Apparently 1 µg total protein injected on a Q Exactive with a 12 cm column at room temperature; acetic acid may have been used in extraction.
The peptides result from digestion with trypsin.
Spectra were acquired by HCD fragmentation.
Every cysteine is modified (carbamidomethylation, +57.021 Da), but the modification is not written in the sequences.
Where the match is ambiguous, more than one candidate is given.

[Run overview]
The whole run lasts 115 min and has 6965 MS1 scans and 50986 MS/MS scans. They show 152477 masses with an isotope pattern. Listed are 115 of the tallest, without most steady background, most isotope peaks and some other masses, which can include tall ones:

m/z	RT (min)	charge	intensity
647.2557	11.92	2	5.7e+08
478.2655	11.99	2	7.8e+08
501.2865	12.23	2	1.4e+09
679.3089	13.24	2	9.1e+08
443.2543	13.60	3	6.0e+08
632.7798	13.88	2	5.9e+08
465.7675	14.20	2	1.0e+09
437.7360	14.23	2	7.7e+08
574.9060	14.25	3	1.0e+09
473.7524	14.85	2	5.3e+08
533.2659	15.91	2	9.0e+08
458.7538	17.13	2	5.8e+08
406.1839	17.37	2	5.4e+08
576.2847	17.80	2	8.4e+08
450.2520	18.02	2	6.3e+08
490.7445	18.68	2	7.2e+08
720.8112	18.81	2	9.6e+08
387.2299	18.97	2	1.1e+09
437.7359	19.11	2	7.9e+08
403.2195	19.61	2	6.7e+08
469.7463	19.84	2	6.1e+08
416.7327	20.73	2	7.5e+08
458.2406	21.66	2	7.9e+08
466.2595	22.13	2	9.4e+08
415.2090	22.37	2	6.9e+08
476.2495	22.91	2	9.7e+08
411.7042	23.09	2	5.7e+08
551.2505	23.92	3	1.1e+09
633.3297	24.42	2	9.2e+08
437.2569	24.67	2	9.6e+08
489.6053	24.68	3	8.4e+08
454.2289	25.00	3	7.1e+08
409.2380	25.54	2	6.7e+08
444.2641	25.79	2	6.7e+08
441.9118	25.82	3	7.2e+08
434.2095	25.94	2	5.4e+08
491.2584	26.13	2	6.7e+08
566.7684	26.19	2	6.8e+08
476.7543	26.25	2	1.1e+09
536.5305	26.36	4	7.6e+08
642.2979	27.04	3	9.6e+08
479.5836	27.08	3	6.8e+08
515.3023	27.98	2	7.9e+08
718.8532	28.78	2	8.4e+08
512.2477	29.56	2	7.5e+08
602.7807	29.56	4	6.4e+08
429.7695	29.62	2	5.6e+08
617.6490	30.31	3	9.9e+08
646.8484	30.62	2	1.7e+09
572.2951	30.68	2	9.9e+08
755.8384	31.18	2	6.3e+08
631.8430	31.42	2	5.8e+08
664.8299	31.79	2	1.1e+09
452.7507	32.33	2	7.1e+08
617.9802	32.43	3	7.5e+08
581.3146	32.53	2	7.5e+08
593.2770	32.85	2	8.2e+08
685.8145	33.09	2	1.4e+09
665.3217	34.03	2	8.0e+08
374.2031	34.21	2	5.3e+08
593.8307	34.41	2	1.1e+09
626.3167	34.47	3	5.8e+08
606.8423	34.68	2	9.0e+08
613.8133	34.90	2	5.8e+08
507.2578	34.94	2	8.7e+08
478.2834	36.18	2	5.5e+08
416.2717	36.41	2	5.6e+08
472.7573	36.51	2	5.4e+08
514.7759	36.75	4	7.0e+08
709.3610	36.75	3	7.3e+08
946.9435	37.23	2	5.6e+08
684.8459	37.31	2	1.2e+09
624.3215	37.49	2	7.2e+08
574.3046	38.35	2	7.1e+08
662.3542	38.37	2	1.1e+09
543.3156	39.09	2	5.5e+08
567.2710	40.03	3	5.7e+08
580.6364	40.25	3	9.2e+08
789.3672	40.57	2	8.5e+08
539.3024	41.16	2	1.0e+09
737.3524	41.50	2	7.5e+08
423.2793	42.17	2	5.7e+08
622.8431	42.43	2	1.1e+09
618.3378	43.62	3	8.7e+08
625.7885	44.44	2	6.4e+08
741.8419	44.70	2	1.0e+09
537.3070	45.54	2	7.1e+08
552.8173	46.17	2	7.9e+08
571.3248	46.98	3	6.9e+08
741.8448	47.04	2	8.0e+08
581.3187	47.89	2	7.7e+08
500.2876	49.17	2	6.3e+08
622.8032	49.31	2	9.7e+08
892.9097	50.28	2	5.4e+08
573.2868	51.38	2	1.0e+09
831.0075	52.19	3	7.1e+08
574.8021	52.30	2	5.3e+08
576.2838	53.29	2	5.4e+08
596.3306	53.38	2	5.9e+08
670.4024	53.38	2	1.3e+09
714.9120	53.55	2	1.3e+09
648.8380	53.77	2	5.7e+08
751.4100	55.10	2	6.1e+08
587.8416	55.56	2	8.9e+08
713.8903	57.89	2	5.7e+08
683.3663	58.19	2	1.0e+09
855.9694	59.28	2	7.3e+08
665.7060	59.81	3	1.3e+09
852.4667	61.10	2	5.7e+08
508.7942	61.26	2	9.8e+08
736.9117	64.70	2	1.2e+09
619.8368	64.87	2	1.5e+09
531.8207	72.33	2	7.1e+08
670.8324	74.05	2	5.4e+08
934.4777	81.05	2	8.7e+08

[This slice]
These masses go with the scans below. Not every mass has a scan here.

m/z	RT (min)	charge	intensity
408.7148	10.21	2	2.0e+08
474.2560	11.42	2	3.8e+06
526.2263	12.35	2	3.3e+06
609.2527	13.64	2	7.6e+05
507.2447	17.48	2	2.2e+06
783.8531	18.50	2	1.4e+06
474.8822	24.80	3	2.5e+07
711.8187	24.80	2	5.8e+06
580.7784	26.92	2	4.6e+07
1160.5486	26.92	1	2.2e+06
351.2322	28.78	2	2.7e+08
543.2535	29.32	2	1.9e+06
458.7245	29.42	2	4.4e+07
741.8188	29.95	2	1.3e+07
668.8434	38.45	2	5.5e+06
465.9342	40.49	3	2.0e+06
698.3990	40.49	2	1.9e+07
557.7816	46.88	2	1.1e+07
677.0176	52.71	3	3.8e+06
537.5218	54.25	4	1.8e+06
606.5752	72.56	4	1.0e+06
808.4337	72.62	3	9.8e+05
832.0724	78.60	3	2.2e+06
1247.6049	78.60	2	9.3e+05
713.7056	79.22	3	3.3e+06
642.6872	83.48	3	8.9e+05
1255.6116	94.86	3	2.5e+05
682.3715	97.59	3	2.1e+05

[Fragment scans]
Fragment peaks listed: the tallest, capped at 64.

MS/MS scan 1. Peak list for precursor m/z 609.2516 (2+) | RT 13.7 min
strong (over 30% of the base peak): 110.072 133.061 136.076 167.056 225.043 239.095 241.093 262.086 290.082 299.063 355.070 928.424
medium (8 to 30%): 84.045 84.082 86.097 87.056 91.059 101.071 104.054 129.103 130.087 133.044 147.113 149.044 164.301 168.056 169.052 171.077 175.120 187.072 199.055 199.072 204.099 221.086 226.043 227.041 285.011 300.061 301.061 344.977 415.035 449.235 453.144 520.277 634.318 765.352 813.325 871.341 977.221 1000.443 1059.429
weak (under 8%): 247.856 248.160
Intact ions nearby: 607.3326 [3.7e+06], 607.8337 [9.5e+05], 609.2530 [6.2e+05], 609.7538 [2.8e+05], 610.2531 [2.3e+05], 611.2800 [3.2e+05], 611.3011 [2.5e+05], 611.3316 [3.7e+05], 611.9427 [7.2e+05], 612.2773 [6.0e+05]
Assigned peaks: 147.113 = y1, 248.160 = y2, 449.235 = y5, 520.277 = y6, 634.318 = y7, 765.352 = y8, 928.424 = y9, 290.082 = b2, 453.144 = b3, 129.103 = y1-H2O, 130.087 = y1-NH3, 133.044 = a1, 262.086 = a2, 84.045 = imm. E-H2O, 84.082 = imm. K-NH3, 87.056 = imm. N, 104.054 = imm. M, 136.076 = imm. Y
Peptide call: CEYMNAGGSTK
Probability: 0.99
Also possible: none in contention

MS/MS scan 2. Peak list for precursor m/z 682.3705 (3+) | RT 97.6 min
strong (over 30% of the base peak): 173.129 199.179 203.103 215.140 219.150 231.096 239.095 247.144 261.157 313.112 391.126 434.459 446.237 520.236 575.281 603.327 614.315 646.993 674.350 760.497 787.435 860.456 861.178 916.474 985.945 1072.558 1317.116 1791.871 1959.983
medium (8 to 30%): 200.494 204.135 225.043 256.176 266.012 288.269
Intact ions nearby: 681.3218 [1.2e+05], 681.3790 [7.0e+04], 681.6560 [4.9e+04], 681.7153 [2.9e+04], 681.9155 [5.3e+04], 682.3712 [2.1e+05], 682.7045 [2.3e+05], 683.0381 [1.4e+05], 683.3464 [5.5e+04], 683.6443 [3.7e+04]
Assigned peaks: 261.157 = y2, 446.237 = y4, 575.281 = y5, 674.350 = y6, 787.435 = y7, 916.474 = y8, 1072.558 = y10, 247.144 = b2, 860.456 = b8, 219.150 = a2
Peptide call: VFSGDIIQLGVEIVENANK
Probability: 0.99
Also possible: none in contention

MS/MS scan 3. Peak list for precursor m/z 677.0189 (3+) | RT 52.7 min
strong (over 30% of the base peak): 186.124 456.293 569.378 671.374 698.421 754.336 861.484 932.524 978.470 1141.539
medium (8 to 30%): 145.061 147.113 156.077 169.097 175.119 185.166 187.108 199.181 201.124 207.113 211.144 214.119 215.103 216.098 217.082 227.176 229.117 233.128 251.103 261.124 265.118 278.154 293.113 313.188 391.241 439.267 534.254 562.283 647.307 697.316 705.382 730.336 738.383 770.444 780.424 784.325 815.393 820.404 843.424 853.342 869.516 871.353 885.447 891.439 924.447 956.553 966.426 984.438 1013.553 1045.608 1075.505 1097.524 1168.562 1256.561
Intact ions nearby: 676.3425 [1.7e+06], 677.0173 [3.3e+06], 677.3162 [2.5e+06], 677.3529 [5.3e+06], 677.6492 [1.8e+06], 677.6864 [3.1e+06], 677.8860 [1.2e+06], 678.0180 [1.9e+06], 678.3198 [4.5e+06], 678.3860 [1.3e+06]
Assigned peaks: 175.119 = y1, 456.293 = y4, 569.378 = y5, 698.421 = y6, 861.484 = y7, 932.524 = y8, 1045.608 = y9, 145.061 = b2, 216.098 = b3, 784.325 = b9, 871.353 = b10, 984.438 = b11, 1097.524 = b12, 1168.562 = b13, 439.267 = y4-NH3, 853.342 = b10-H2O, 966.426 = b11-H2O
Peptide call: SGASEGSHASILAYEIPLAR
Probability: 0.99
Also possible: none in contention

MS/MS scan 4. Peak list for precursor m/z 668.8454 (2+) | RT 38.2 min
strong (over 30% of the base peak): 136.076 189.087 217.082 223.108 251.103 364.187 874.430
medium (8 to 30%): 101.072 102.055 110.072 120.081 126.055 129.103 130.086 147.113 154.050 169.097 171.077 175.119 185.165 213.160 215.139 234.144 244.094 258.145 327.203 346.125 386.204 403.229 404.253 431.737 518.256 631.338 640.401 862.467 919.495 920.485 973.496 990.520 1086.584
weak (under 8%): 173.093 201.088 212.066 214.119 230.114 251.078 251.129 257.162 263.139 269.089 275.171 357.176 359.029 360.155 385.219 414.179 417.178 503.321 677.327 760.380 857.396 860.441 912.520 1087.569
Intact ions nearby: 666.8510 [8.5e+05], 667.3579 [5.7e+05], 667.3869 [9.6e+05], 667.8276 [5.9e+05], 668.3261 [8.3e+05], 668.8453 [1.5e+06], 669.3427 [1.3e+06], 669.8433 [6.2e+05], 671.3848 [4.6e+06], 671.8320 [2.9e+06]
Assigned peaks: 147.113 = y1, 275.171 = y2, 403.229 = y3, 518.256 = y4, 631.338 = y5, 760.380 = y6, 874.430 = y7, 973.496 = y8, 1086.584 = y9, 251.103 = b2, 364.187 = b3, 129.103 = y1-H2O, 130.086 = y1-NH3, 257.162 = y2-H2O, 258.145 = y2-NH3, 385.219 = y3-H2O, 386.204 = y3-NH3, 857.396 = y7-NH3, 223.108 = a2, 185.165 = int(LV-CO), 213.160 = int(LV), 214.119 = int(VN), 244.094 = int(NE), 327.203 = int(LVN), 357.176 = int(NEL), 101.072 = imm. Q, 102.055 = imm. E, 136.076 = imm. Y
Peptide call: SYLVNELDQQK
Probability: 0.99
Also possible: none in contention

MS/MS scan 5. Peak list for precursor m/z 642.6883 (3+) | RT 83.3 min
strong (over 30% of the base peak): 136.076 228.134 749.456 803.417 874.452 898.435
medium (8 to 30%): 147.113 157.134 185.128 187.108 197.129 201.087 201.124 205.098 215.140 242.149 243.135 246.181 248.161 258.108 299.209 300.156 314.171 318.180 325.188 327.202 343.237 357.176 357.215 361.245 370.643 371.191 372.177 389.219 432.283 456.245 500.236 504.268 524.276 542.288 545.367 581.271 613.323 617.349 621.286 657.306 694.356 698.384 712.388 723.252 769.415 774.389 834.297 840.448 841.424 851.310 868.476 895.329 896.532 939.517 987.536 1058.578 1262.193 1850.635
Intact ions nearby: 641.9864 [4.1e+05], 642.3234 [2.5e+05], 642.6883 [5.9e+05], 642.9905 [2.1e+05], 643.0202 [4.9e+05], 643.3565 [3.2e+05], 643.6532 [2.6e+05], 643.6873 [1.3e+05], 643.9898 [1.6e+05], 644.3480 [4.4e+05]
Assigned peaks: 147.113 = y1, 246.181 = y2, 504.268 = y4, 617.349 = y5, 803.417 = y7, 874.452 = y8, 987.536 = y9, 1058.578 = y10, 228.134 = b3, 327.202 = b4, 456.245 = b5, 769.415 = b8, 868.476 = b9, 939.517 = b10, 357.215 = y3-H2O, 299.209 = a4, 242.149 = int(AVA), 258.108 = int(AGE), 300.156 = int(EAV), 314.171 = int(IEA), 371.191 = int(EAVA), 372.177 = int(EIE)
Peptide call: GGLVEIEAVAIAGEIEEVK
Probability: 0.99
Also possible: none in contention

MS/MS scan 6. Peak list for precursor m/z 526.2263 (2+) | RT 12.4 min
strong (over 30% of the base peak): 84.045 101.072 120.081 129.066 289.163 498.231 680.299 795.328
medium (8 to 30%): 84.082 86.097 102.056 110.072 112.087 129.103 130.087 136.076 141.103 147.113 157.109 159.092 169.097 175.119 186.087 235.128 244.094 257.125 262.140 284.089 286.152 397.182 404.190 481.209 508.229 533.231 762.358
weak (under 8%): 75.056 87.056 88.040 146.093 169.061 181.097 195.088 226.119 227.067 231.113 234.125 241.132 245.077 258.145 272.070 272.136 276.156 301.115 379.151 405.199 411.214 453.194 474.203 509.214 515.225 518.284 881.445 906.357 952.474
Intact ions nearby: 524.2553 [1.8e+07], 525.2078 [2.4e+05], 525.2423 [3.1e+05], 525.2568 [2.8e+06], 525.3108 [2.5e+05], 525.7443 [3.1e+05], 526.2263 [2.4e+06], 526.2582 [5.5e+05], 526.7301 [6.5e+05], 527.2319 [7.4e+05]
Assigned peaks: 175.119 = y1, 289.163 = y2, 404.190 = y3, 533.231 = y4, 680.299 = y5, 795.328 = y6, 129.066 = b2, 257.125 = b3, 157.109 = y1-H2O, 272.136 = y2-NH3, 515.225 = y4-H2O, 906.357 = y7-NH3, 453.194 = y7-H2O 2+, 101.072 = a2, 301.115 = int(GQD), 84.045 = imm. E-H2O, 87.056 = imm. N, 88.040 = imm. D, 102.056 = imm. E, 112.087 = imm. R-NH3, 120.081 = imm. F
Peptide call: AGQDFEDNR
Probability: 0.99
Also possible: none in contention

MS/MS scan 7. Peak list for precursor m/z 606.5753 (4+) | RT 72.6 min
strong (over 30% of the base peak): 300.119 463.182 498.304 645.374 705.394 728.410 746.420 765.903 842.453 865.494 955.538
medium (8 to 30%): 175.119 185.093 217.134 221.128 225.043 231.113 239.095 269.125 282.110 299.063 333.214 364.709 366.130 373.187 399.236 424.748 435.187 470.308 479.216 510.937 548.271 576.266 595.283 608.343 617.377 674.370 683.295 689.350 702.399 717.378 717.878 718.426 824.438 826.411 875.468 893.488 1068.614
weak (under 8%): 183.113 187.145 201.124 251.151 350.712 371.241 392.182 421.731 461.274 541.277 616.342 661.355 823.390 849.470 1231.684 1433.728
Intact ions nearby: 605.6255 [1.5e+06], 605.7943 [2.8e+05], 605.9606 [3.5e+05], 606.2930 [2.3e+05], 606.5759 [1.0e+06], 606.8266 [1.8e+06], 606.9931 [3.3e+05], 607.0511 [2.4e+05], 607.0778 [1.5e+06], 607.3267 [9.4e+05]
Assigned peaks: 333.214 = y3, 461.274 = y4, 608.343 = y5, 705.394 = y6, 842.453 = y7, 421.731 = y7 2+, 955.538 = y8, 1068.614 = y9, 1231.684 = y10, 616.342 = y10 2+, 717.378 = y12 2+, 765.903 = y13 2+, 510.937 = y13 3+, 399.236 = b3, 498.304 = b4, 645.374 = b5, 746.420 = b6, 893.488 = b7, 824.438 = y7-H2O, 269.125 = b2-NH3, 728.410 = b6-H2O, 364.709 = b6-H2O 2+, 371.241 = a3, 470.308 = a4, 617.377 = a5, 718.426 = a6, 865.494 = a7, 185.093 = int(PS), 251.151 = int(LH), 282.110 = int(PSD-H2O), 300.119 = int(PSD), 366.130 = int(SDY), 373.187 = int(PFQ), 392.182 = int(DYI), 463.182 = int(PSDY), 479.216 = int(SDYI), 576.266 = int(PSDYI), 689.350 = int(PSDYIL), 717.878 = y12 2+ isotope
Peptide call: REIVFTFPSDYILHPFQSVK
Probability: 0.99
Also possible: none in contention

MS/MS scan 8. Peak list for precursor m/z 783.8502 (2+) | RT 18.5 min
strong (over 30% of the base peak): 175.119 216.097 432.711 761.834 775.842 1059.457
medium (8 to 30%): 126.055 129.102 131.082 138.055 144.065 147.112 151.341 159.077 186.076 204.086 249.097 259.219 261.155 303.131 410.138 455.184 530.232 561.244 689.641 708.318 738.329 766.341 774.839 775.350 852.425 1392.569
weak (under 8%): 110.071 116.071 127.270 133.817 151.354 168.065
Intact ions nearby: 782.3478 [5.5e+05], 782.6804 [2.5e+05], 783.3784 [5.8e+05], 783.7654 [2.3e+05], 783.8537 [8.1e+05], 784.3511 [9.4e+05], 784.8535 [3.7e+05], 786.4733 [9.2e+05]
Assigned peaks: 175.119 = y1, 561.244 = y4, 708.318 = y5, 159.077 = b2, 216.097 = b3, 303.131 = b4, 1392.569 = b13, 1059.457 = y8-NH3, 530.232 = y8-NH3 2+, 131.082 = a2, 774.839 = prec-H2O 2+, 775.350 = prec-NH3 2+
Peptide call: SAGSSTPDRFPCER
Probability: 0.75
Also possible: none in contention

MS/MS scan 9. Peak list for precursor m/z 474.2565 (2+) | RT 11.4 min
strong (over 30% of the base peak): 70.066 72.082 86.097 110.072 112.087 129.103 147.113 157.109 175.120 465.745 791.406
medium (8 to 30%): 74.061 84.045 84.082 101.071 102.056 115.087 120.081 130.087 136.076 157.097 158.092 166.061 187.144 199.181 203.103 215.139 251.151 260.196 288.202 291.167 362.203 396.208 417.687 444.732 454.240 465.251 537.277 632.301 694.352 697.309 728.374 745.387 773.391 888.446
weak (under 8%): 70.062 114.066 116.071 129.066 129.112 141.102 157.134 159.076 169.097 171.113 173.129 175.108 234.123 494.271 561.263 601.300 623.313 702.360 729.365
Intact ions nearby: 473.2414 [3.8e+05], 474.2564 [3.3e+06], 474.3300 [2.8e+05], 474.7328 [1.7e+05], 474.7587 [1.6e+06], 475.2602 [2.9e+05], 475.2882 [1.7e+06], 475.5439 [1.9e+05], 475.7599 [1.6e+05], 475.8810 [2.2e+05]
Assigned peaks: 175.120 = y1, 494.271 = y4, 623.313 = y5, 694.352 = y6, 791.406 = y7, 396.208 = y7 2+, 454.240 = b4, 601.300 = b5, 702.360 = b6, 773.391 = b7, 157.109 = y1-H2O, 158.092 = y1-NH3, 129.112 = a1, 465.251 = prec-H2O 2+, 465.745 = prec-NH3 2+, 70.066 = imm. P, 74.061 = imm. T, 84.045 = imm. E-H2O, 102.056 = imm. E, 112.087 = imm. R-NH3, 120.081 = imm. F
Peptide call: RPAEFTAR
Probability: 0.99
Also possible: none in contention

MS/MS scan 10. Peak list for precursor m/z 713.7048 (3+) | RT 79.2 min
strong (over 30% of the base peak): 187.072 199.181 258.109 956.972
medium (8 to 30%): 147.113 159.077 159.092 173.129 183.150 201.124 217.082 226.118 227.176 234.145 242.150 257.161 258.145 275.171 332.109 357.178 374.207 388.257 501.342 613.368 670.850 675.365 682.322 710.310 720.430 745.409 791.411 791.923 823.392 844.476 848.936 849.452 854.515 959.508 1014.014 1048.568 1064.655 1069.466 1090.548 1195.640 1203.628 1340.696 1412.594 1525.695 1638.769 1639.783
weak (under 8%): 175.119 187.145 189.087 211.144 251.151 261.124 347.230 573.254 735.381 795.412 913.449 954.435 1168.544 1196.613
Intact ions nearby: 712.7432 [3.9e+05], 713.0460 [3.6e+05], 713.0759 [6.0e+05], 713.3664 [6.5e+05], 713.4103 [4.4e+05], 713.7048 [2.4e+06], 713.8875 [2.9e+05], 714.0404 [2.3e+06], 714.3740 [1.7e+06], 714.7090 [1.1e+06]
Assigned peaks: 147.113 = y1, 275.171 = y2, 388.257 = y3, 501.342 = y4, 745.409 = y6, 844.476 = y7, 959.508 = y8, 1090.548 = y9, 1203.628 = y10, 1340.696 = y11, 670.850 = y11 2+, 791.411 = y14 2+, 848.936 = y15 2+, 913.449 = y16 2+, 956.972 = y17 2+, 227.176 = b2, 1638.769 = b15, 257.161 = y2-H2O, 258.145 = y2-NH3, 199.181 = a2, 173.129 = int(LS-CO), 189.087 = int(SE-CO), 201.124 = int(LS), 217.082 = int(SE), 242.150 = int(LQ), 251.151 = int(HL), 332.109 = int(SED), 357.178 = int(DLGA), 1639.783 = b15 isotope
Peptide call: LLSEDLGAHLMDVEDLLQK
Probability: 0.99
Also possible: none in contention

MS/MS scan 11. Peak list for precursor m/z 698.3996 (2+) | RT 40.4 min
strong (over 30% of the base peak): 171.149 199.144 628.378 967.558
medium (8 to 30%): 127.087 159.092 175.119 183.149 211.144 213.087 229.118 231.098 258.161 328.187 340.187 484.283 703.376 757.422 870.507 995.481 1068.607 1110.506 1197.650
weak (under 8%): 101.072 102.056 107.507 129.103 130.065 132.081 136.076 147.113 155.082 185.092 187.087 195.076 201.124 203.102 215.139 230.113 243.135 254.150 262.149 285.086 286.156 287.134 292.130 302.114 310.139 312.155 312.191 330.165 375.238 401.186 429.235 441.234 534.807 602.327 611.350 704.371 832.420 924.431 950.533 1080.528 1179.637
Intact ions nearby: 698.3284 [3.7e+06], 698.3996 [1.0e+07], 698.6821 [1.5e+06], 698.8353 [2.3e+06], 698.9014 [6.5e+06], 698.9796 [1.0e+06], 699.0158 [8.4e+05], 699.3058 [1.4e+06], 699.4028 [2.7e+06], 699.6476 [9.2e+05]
Assigned peaks: 175.119 = y1, 262.149 = y2, 375.238 = y3, 628.378 = y6, 757.422 = y7, 870.507 = y8, 967.558 = y9, 484.283 = y9 2+, 1068.607 = y10, 534.807 = y10 2+, 1197.650 = y11, 199.144 = b2, 328.187 = b3, 429.235 = b4, 611.350 = y6-NH3, 950.533 = y9-NH3, 1179.637 = y11-H2O, 171.149 = a2, 127.087 = int(PG-CO), 155.082 = int(PG), 183.149 = int(PL-CO), 201.124 = int(IS), 203.102 = int(ET-CO), 211.144 = int(PL), 213.087 = int(ET-H2O), 215.139 = int(LE-CO), 229.118 = int(VE), 231.098 = int(ET), 243.135 = int(LE), 254.150 = int(PGV), 312.155 = int(VET-H2O), 312.191 = int(TPL), 330.165 = int(VET), 340.187 = int(PLE), 441.234 = int(ETPL), 102.056 = imm. E
Peptide call: VVETPLEPGVISR
Probability: 0.99
Also possible: none in contention

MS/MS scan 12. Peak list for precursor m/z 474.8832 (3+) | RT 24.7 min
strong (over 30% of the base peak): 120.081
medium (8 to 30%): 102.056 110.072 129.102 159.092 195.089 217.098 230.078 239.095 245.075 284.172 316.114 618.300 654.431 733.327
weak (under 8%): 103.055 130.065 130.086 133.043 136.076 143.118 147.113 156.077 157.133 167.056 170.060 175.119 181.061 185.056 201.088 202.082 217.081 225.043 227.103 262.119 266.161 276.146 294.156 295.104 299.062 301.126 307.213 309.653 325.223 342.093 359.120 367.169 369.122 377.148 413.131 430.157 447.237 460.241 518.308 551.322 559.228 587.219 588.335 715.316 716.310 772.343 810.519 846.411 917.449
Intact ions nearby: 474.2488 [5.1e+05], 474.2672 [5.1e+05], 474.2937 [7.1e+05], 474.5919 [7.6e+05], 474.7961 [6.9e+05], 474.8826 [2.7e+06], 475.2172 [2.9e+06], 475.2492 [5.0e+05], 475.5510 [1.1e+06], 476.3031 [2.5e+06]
Assigned peaks: 147.113 = y1, 284.172 = y2, 447.237 = y3, 618.300 = y5, 309.653 = y5 2+, 733.327 = y6, 367.169 = y6 2+, 846.411 = y7, 917.449 = y8, 262.119 = b2, 377.148 = b3, 129.102 = y1-H2O, 130.086 = y1-NH3, 266.161 = y2-H2O, 715.316 = y6-H2O, 201.088 = int(EA), 202.082 = int(ND-CO), 217.081 = int(DE-CO), 230.078 = int(ND), 245.075 = int(DE), 316.114 = int(DEA), 359.120 = int(NDE), 430.157 = int(NDEA), 102.056 = imm. E, 110.072 = imm. H, 120.081 = imm. F, 136.076 = imm. Y
Peptide call: FNDEALDGNYHK
Probability: 0.99
Also possible: none in contention

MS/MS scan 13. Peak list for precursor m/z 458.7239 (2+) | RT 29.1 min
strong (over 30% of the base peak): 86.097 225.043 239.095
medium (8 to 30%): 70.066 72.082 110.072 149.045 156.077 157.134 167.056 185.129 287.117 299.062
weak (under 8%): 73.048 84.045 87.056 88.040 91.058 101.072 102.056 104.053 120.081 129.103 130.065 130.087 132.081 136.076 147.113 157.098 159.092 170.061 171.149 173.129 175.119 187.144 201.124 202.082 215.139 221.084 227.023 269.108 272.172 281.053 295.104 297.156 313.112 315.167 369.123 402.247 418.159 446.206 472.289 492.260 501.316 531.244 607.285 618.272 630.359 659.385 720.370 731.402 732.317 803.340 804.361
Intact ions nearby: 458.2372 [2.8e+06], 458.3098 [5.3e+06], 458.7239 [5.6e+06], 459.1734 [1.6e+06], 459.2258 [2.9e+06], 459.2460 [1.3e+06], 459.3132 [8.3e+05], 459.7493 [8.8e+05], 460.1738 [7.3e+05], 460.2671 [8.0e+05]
Assigned peaks: 156.077 = y1, 287.117 = y2, 418.159 = y3, 531.244 = y4, 618.272 = y5, 732.317 = y6, 185.129 = b2, 269.108 = y2-H2O, 157.134 = a2, 173.129 = int(SL-CO), 201.124 = int(SL), 202.082 = int(NS), 297.156 = int(NSL-H2O), 315.167 = int(NSL), 446.206 = int(NSLM), 86.097 = imm. L/I, 87.056 = imm. N, 104.053 = imm. M, 110.072 = imm. H
Peptide call: LANSLMMH
Probability: 0.99
Also possible: none in contention

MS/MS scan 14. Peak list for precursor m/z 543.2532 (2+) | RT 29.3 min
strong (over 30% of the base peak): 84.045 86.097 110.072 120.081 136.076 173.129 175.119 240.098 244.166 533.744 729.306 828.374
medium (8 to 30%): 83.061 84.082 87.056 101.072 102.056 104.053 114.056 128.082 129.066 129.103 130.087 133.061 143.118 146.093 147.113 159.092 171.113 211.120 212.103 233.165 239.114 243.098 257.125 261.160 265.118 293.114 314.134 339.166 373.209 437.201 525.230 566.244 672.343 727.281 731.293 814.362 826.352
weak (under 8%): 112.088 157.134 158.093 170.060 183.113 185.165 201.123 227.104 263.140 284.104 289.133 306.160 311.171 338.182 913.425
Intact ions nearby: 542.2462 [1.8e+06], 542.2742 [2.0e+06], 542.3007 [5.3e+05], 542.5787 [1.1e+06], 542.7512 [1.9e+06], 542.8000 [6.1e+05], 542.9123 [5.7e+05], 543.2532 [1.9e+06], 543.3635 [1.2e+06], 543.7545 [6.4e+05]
Assigned peaks: 175.119 = y1, 306.160 = y2, 437.201 = y3, 566.244 = y4, 729.306 = y5, 828.374 = y6, 257.125 = b2, 158.093 = y1-NH3, 289.133 = y2-NH3, 239.114 = b2-H2O, 240.098 = b2-NH3, 338.182 = b3-H2O, 339.166 = b3-NH3, 101.072 = a1, 533.744 = prec-H2O 2+, 84.045 = imm. E-H2O, 102.056 = imm. E, 104.053 = imm. M, 112.088 = imm. R-NH3, 136.076 = imm. Y
Peptide call: QQVYEMMR isolated at M+1
Probability: 0.99
Also possible: none in contention

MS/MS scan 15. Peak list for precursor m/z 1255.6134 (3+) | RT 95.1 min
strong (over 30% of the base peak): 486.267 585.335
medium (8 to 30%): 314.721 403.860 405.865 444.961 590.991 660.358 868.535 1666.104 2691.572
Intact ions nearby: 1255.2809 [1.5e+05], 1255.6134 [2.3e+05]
Assigned peaks: 486.267 = y4, 585.335 = y5, 868.535 = y8
Peptide call: VECALLNCPIVDNICVYGSGMEDSVVALVVPNQK isolated at M+2
Probability: 0.25
Also possible: VECALLN[Deamidated]CPIVDNICVYGSGMEDSVVALVVPNQK isolated at M+1 (confidence 0.15); VECALLNCPIVDN[Deamidated]ICVYGSGMEDSVVALVVPNQK isolated at M+1 (confidence 0.15)
The 1 Da shift has two readings: isotope or deamidation.

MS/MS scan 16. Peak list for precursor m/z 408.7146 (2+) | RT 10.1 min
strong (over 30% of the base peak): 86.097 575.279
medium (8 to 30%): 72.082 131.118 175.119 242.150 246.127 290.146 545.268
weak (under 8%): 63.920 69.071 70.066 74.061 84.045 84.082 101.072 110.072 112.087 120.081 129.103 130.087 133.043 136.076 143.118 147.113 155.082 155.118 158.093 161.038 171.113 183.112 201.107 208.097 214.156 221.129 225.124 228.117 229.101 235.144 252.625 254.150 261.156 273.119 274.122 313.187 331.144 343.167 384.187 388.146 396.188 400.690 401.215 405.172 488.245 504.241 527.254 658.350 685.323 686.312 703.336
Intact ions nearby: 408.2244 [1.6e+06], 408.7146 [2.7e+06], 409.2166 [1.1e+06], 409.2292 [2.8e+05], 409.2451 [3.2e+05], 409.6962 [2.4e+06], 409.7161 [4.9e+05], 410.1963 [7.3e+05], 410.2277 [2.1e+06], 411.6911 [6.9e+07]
Assigned peaks: 175.119 = y1, 290.146 = y2, 405.172 = y3, 504.241 = y4, 252.625 = y4 2+, 575.279 = y5, 703.336 = y6, 242.150 = b2, 313.187 = b3, 158.093 = y1-NH3, 273.119 = y2-NH3, 388.146 = y3-NH3, 685.323 = y6-H2O, 686.312 = y6-NH3, 343.167 = y6-H2O 2+, 225.124 = b2-NH3, 214.156 = a2, 143.118 = int(AV-CO), 171.113 = int(AV), 72.082 = imm. V, 84.045 = imm. Q-NH3, 86.097 = imm. L/I, 101.072 = imm. Q, 112.087 = imm. R-NH3
Peptide call: LQAVDDR
Probability: 0.50
Also possible: IQAVDDR (confidence 0.50)
Mass alone cannot separate the I and L versions.

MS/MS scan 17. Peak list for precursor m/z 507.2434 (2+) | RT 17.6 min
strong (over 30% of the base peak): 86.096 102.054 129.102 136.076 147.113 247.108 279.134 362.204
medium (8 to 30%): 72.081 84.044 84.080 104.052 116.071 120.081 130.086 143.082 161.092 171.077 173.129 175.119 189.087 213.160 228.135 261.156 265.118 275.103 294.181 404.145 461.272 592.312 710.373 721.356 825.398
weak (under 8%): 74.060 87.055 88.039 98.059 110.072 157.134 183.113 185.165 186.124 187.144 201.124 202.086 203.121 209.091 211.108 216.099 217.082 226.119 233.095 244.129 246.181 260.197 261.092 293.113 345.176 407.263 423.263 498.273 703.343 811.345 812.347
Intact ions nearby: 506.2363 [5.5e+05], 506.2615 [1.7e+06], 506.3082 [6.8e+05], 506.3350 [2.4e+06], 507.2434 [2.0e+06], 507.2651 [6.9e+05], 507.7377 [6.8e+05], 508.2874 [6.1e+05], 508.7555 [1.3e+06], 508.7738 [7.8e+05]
Assigned peaks: 147.113 = y1, 260.197 = y2, 423.263 = y3, 710.373 = y6, 825.398 = y7, 189.087 = b2, 129.102 = y1-H2O, 130.086 = y1-NH3, 171.077 = b2-H2O, 161.092 = a2, 74.060 = imm. T, 84.044 = imm. E-H2O, 84.080 = imm. K-NH3, 86.096 = imm. L/I, 88.039 = imm. D, 102.054 = imm. E, 136.076 = imm. Y
Peptide call: STDGTEYIK
Probability: 0.99
Also possible: none in contention

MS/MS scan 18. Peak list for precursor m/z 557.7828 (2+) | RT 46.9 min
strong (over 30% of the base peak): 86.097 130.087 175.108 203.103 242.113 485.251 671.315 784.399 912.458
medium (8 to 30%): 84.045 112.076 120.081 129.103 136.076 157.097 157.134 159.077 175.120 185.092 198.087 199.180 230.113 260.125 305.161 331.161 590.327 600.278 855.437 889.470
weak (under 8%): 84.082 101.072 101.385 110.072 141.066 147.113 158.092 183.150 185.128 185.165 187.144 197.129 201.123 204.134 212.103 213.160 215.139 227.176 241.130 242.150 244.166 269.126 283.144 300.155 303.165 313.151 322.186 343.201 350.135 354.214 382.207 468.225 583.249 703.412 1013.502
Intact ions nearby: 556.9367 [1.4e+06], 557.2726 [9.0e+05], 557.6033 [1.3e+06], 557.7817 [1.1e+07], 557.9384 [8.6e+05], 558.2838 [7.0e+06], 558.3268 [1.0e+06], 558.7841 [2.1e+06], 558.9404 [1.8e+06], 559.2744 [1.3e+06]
Assigned peaks: 175.120 = y1, 322.186 = y2, 485.251 = y3, 600.278 = y4, 671.315 = y5, 784.399 = y6, 855.437 = y7, 912.458 = y8, 1013.502 = y9, 203.103 = b2, 260.125 = b3, 331.161 = b4, 158.092 = y1-NH3, 305.161 = y2-NH3, 468.225 = y3-NH3, 583.249 = y4-NH3, 185.092 = b2-H2O, 242.113 = b3-H2O, 313.151 = b4-H2O, 175.108 = a2, 303.165 = a4, 141.066 = int(TG-H2O), 157.134 = int(AL-CO), 159.077 = int(TG), 185.128 = int(AL), 212.103 = int(TGA-H2O), 230.113 = int(TGA), 242.150 = int(GAL), 300.155 = int(LAD), 343.201 = int(TGAL), 350.135 = int(ADY), 86.097 = imm. L/I, 120.081 = imm. F, 136.076 = imm. Y
Peptide call: TTGALADYFR
Probability: 0.99
Also possible: none in contention

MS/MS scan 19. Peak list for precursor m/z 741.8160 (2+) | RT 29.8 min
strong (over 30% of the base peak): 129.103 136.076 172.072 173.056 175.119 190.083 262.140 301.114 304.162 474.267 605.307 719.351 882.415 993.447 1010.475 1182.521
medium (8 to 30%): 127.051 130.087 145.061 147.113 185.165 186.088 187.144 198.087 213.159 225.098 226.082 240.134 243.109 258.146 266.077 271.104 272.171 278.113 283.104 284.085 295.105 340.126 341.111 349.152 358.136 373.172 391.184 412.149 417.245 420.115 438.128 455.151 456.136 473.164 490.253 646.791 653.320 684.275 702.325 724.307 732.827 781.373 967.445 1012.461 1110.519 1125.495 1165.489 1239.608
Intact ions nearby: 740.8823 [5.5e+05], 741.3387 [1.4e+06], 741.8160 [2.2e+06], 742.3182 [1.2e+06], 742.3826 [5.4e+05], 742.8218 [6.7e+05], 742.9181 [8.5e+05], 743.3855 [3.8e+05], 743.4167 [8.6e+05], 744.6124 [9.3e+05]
Assigned peaks: 175.119 = y1, 304.162 = y2, 417.245 = y3, 474.267 = y4, 605.307 = y5, 719.351 = y6, 882.415 = y7, 1010.475 = y8, 1125.495 = y9, 1182.521 = y10, 173.056 = b2, 301.114 = b3, 358.136 = b4, 473.164 = b5, 702.325 = y6-NH3, 993.447 = y8-NH3, 1165.489 = y10-NH3, 646.791 = y11-H2O 2+, 283.104 = b3-H2O, 284.085 = b3-NH3, 340.126 = b4-H2O, 341.111 = b4-NH3, 455.151 = b5-H2O, 456.136 = b5-NH3, 145.061 = a2, 186.088 = int(GQ), 243.109 = int(GQG), 278.113 = int(YN), 136.076 = imm. Y
Peptide call: DGQGDQYNMGIER
Probability: 0.99
Also possible: none in contention

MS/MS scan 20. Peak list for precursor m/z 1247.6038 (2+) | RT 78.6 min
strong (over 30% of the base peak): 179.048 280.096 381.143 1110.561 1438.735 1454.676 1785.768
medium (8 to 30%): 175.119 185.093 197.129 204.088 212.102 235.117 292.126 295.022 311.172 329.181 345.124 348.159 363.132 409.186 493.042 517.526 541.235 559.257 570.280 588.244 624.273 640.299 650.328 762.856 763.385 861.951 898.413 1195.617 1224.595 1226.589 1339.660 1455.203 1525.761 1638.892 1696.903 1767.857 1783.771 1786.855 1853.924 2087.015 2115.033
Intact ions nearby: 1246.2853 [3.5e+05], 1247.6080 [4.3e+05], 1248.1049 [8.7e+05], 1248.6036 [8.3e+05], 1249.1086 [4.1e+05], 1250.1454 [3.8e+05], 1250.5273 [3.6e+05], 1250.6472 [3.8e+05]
Assigned peaks: 179.048 = y1, 280.096 = y2, 381.143 = y3, 624.273 = y6, 329.181 = b3, 1226.589 = b11, 1339.660 = b12, 1438.735 = b13, 1525.761 = b14, 763.385 = b14 2+, 363.132 = y3-H2O, 1786.855 = y17-H2O, 197.129 = b2-H2O, 311.172 = b3-H2O, 1853.924 = b17-NH3, 212.102 = int(NP)
Peptide call: LTNPTYGDLNHLVSLTMSGVTTC
Probability: 0.90
Also possible: none in contention

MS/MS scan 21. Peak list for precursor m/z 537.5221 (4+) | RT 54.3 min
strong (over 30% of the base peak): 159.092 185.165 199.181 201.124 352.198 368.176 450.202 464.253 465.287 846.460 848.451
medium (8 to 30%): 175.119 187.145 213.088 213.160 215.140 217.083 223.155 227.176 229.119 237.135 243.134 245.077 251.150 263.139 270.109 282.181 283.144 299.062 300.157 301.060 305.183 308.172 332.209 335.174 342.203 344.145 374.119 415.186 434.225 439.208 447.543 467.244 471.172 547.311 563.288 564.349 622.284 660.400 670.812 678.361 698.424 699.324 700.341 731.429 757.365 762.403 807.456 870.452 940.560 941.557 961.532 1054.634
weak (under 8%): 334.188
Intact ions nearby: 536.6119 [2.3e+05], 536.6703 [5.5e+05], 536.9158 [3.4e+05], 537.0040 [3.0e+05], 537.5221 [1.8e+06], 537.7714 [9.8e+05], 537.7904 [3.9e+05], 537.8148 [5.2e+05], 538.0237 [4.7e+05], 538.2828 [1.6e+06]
Assigned peaks: 335.174 = y3, 450.202 = y4, 563.288 = y5, 700.341 = y6, 757.365 = y7, 870.452 = y8, 622.284 = y11 2+, 415.186 = y11 3+, 670.812 = y12 2+, 447.543 = y12 3+, 699.324 = y13 2+, 215.140 = b2, 352.198 = b3, 465.287 = b4, 564.349 = b5, 807.456 = b7, 334.188 = b3-H2O, 187.145 = a2, 270.109 = int(GPD), 300.157 = int(EIG), 308.172 = int(IGH), 374.119 = int(DEE), 471.172 = int(PDEE), 159.092 = imm. W
Peptide call: TIHIVWGPDEEIGHIN[Deamidated]GMK
Probability: 0.98
Also possible: none in contention

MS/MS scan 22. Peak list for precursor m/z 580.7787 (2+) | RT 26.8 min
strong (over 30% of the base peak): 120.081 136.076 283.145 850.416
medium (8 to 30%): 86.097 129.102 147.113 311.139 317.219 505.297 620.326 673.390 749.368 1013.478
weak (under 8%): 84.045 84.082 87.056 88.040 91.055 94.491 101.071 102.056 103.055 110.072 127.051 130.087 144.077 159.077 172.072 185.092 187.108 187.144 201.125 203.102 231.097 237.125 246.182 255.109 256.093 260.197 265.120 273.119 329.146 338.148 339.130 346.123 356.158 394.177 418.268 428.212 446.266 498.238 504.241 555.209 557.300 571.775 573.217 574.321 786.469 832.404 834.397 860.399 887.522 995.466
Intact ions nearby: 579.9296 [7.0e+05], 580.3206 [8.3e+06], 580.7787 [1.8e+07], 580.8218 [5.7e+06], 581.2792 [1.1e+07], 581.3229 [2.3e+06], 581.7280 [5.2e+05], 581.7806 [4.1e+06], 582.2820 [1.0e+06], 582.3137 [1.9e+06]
Assigned peaks: 147.113 = y1, 260.197 = y2, 317.219 = y3, 418.268 = y4, 505.297 = y5, 620.326 = y6, 749.368 = y7, 850.416 = y8, 1013.478 = y9, 311.139 = b2, 129.102 = y1-H2O, 130.087 = y1-NH3, 832.404 = y8-H2O, 995.466 = y9-H2O, 498.238 = y9-H2O 2+, 394.177 = b3-H2O, 283.145 = a2, 571.775 = prec-H2O 2+, 159.077 = int(TG), 203.102 = int(TE-CO), 231.097 = int(TE), 237.125 = int(YT-CO), 265.120 = int(YT), 346.123 = int(TED), 84.045 = imm. E-H2O, 84.082 = imm. K-NH3, 86.097 = imm. L/I, 88.040 = imm. D, 102.056 = imm. E, 120.081 = imm. F, 136.076 = imm. Y
Peptide call: FYTEDSTGLK
Probability: 0.99
Also possible: none in contention
Looks chimeric with: NGTTLVQEAVK (2+, m/z 580.32): 172.072 = b2, 246.182 = y2, 273.119 = b3, 574.321 = y5, 673.390 = y6, 786.469 = y7, 887.522 = y8

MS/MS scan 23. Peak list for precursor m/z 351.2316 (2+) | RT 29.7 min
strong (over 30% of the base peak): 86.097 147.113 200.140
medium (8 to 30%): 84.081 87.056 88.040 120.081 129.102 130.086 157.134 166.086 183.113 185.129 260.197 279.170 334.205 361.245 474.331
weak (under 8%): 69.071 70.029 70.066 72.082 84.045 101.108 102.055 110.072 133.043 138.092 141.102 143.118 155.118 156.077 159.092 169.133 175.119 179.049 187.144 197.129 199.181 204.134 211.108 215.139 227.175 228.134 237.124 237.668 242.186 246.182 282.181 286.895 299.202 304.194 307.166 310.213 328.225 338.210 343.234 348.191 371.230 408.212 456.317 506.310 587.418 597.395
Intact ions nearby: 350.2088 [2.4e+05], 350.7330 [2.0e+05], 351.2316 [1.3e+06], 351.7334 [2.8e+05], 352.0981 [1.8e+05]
Assigned peaks: no assignments
Peptide call: not identified

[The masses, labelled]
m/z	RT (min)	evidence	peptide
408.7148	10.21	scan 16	LQAVDDR (I or L uncertain)
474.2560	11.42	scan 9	RPAEFTAR
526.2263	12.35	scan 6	AGQDFEDNR
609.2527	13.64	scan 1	CEYMNAGGSTK
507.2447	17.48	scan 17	STDGTEYIK
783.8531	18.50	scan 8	SAGSSTPDRFPCER (uncertain)
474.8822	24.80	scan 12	FNDEALDGNYHK
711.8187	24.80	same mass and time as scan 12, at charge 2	FNDEALDGNYHK
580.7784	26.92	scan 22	FYTEDSTGLK
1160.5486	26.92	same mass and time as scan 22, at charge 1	FYTEDSTGLK
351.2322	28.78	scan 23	not assigned
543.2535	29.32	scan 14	QQVYEMMR isolated at M+1
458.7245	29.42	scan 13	LANSLMMH
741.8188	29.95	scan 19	DGQGDQYNMGIER
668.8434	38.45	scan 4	SYLVNELDQQK
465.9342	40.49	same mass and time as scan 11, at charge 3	VVETPLEPGVISR
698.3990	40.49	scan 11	VVETPLEPGVISR
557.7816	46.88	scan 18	TTGALADYFR
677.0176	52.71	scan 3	SGASEGSHASILAYEIPLAR
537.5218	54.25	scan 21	TIHIVWGPDEEIGHIN[Deamidated]GMK
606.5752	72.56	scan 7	REIVFTFPSDYILHPFQSVK
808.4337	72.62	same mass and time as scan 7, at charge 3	REIVFTFPSDYILHPFQSVK
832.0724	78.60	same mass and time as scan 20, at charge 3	LTNPTYGDLNHLVSLTMSGVTTC
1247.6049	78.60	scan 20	LTNPTYGDLNHLVSLTMSGVTTC
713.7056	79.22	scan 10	LLSEDLGAHLMDVEDLLQK
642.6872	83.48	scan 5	GGLVEIEAVAIAGEIEEVK
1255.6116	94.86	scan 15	VECALLNCPIVDNICVYGSGMEDSVVALVVPNQK isolated at M+2 (only a guess)
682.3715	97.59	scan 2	VFSGDIIQLGVEIVENANK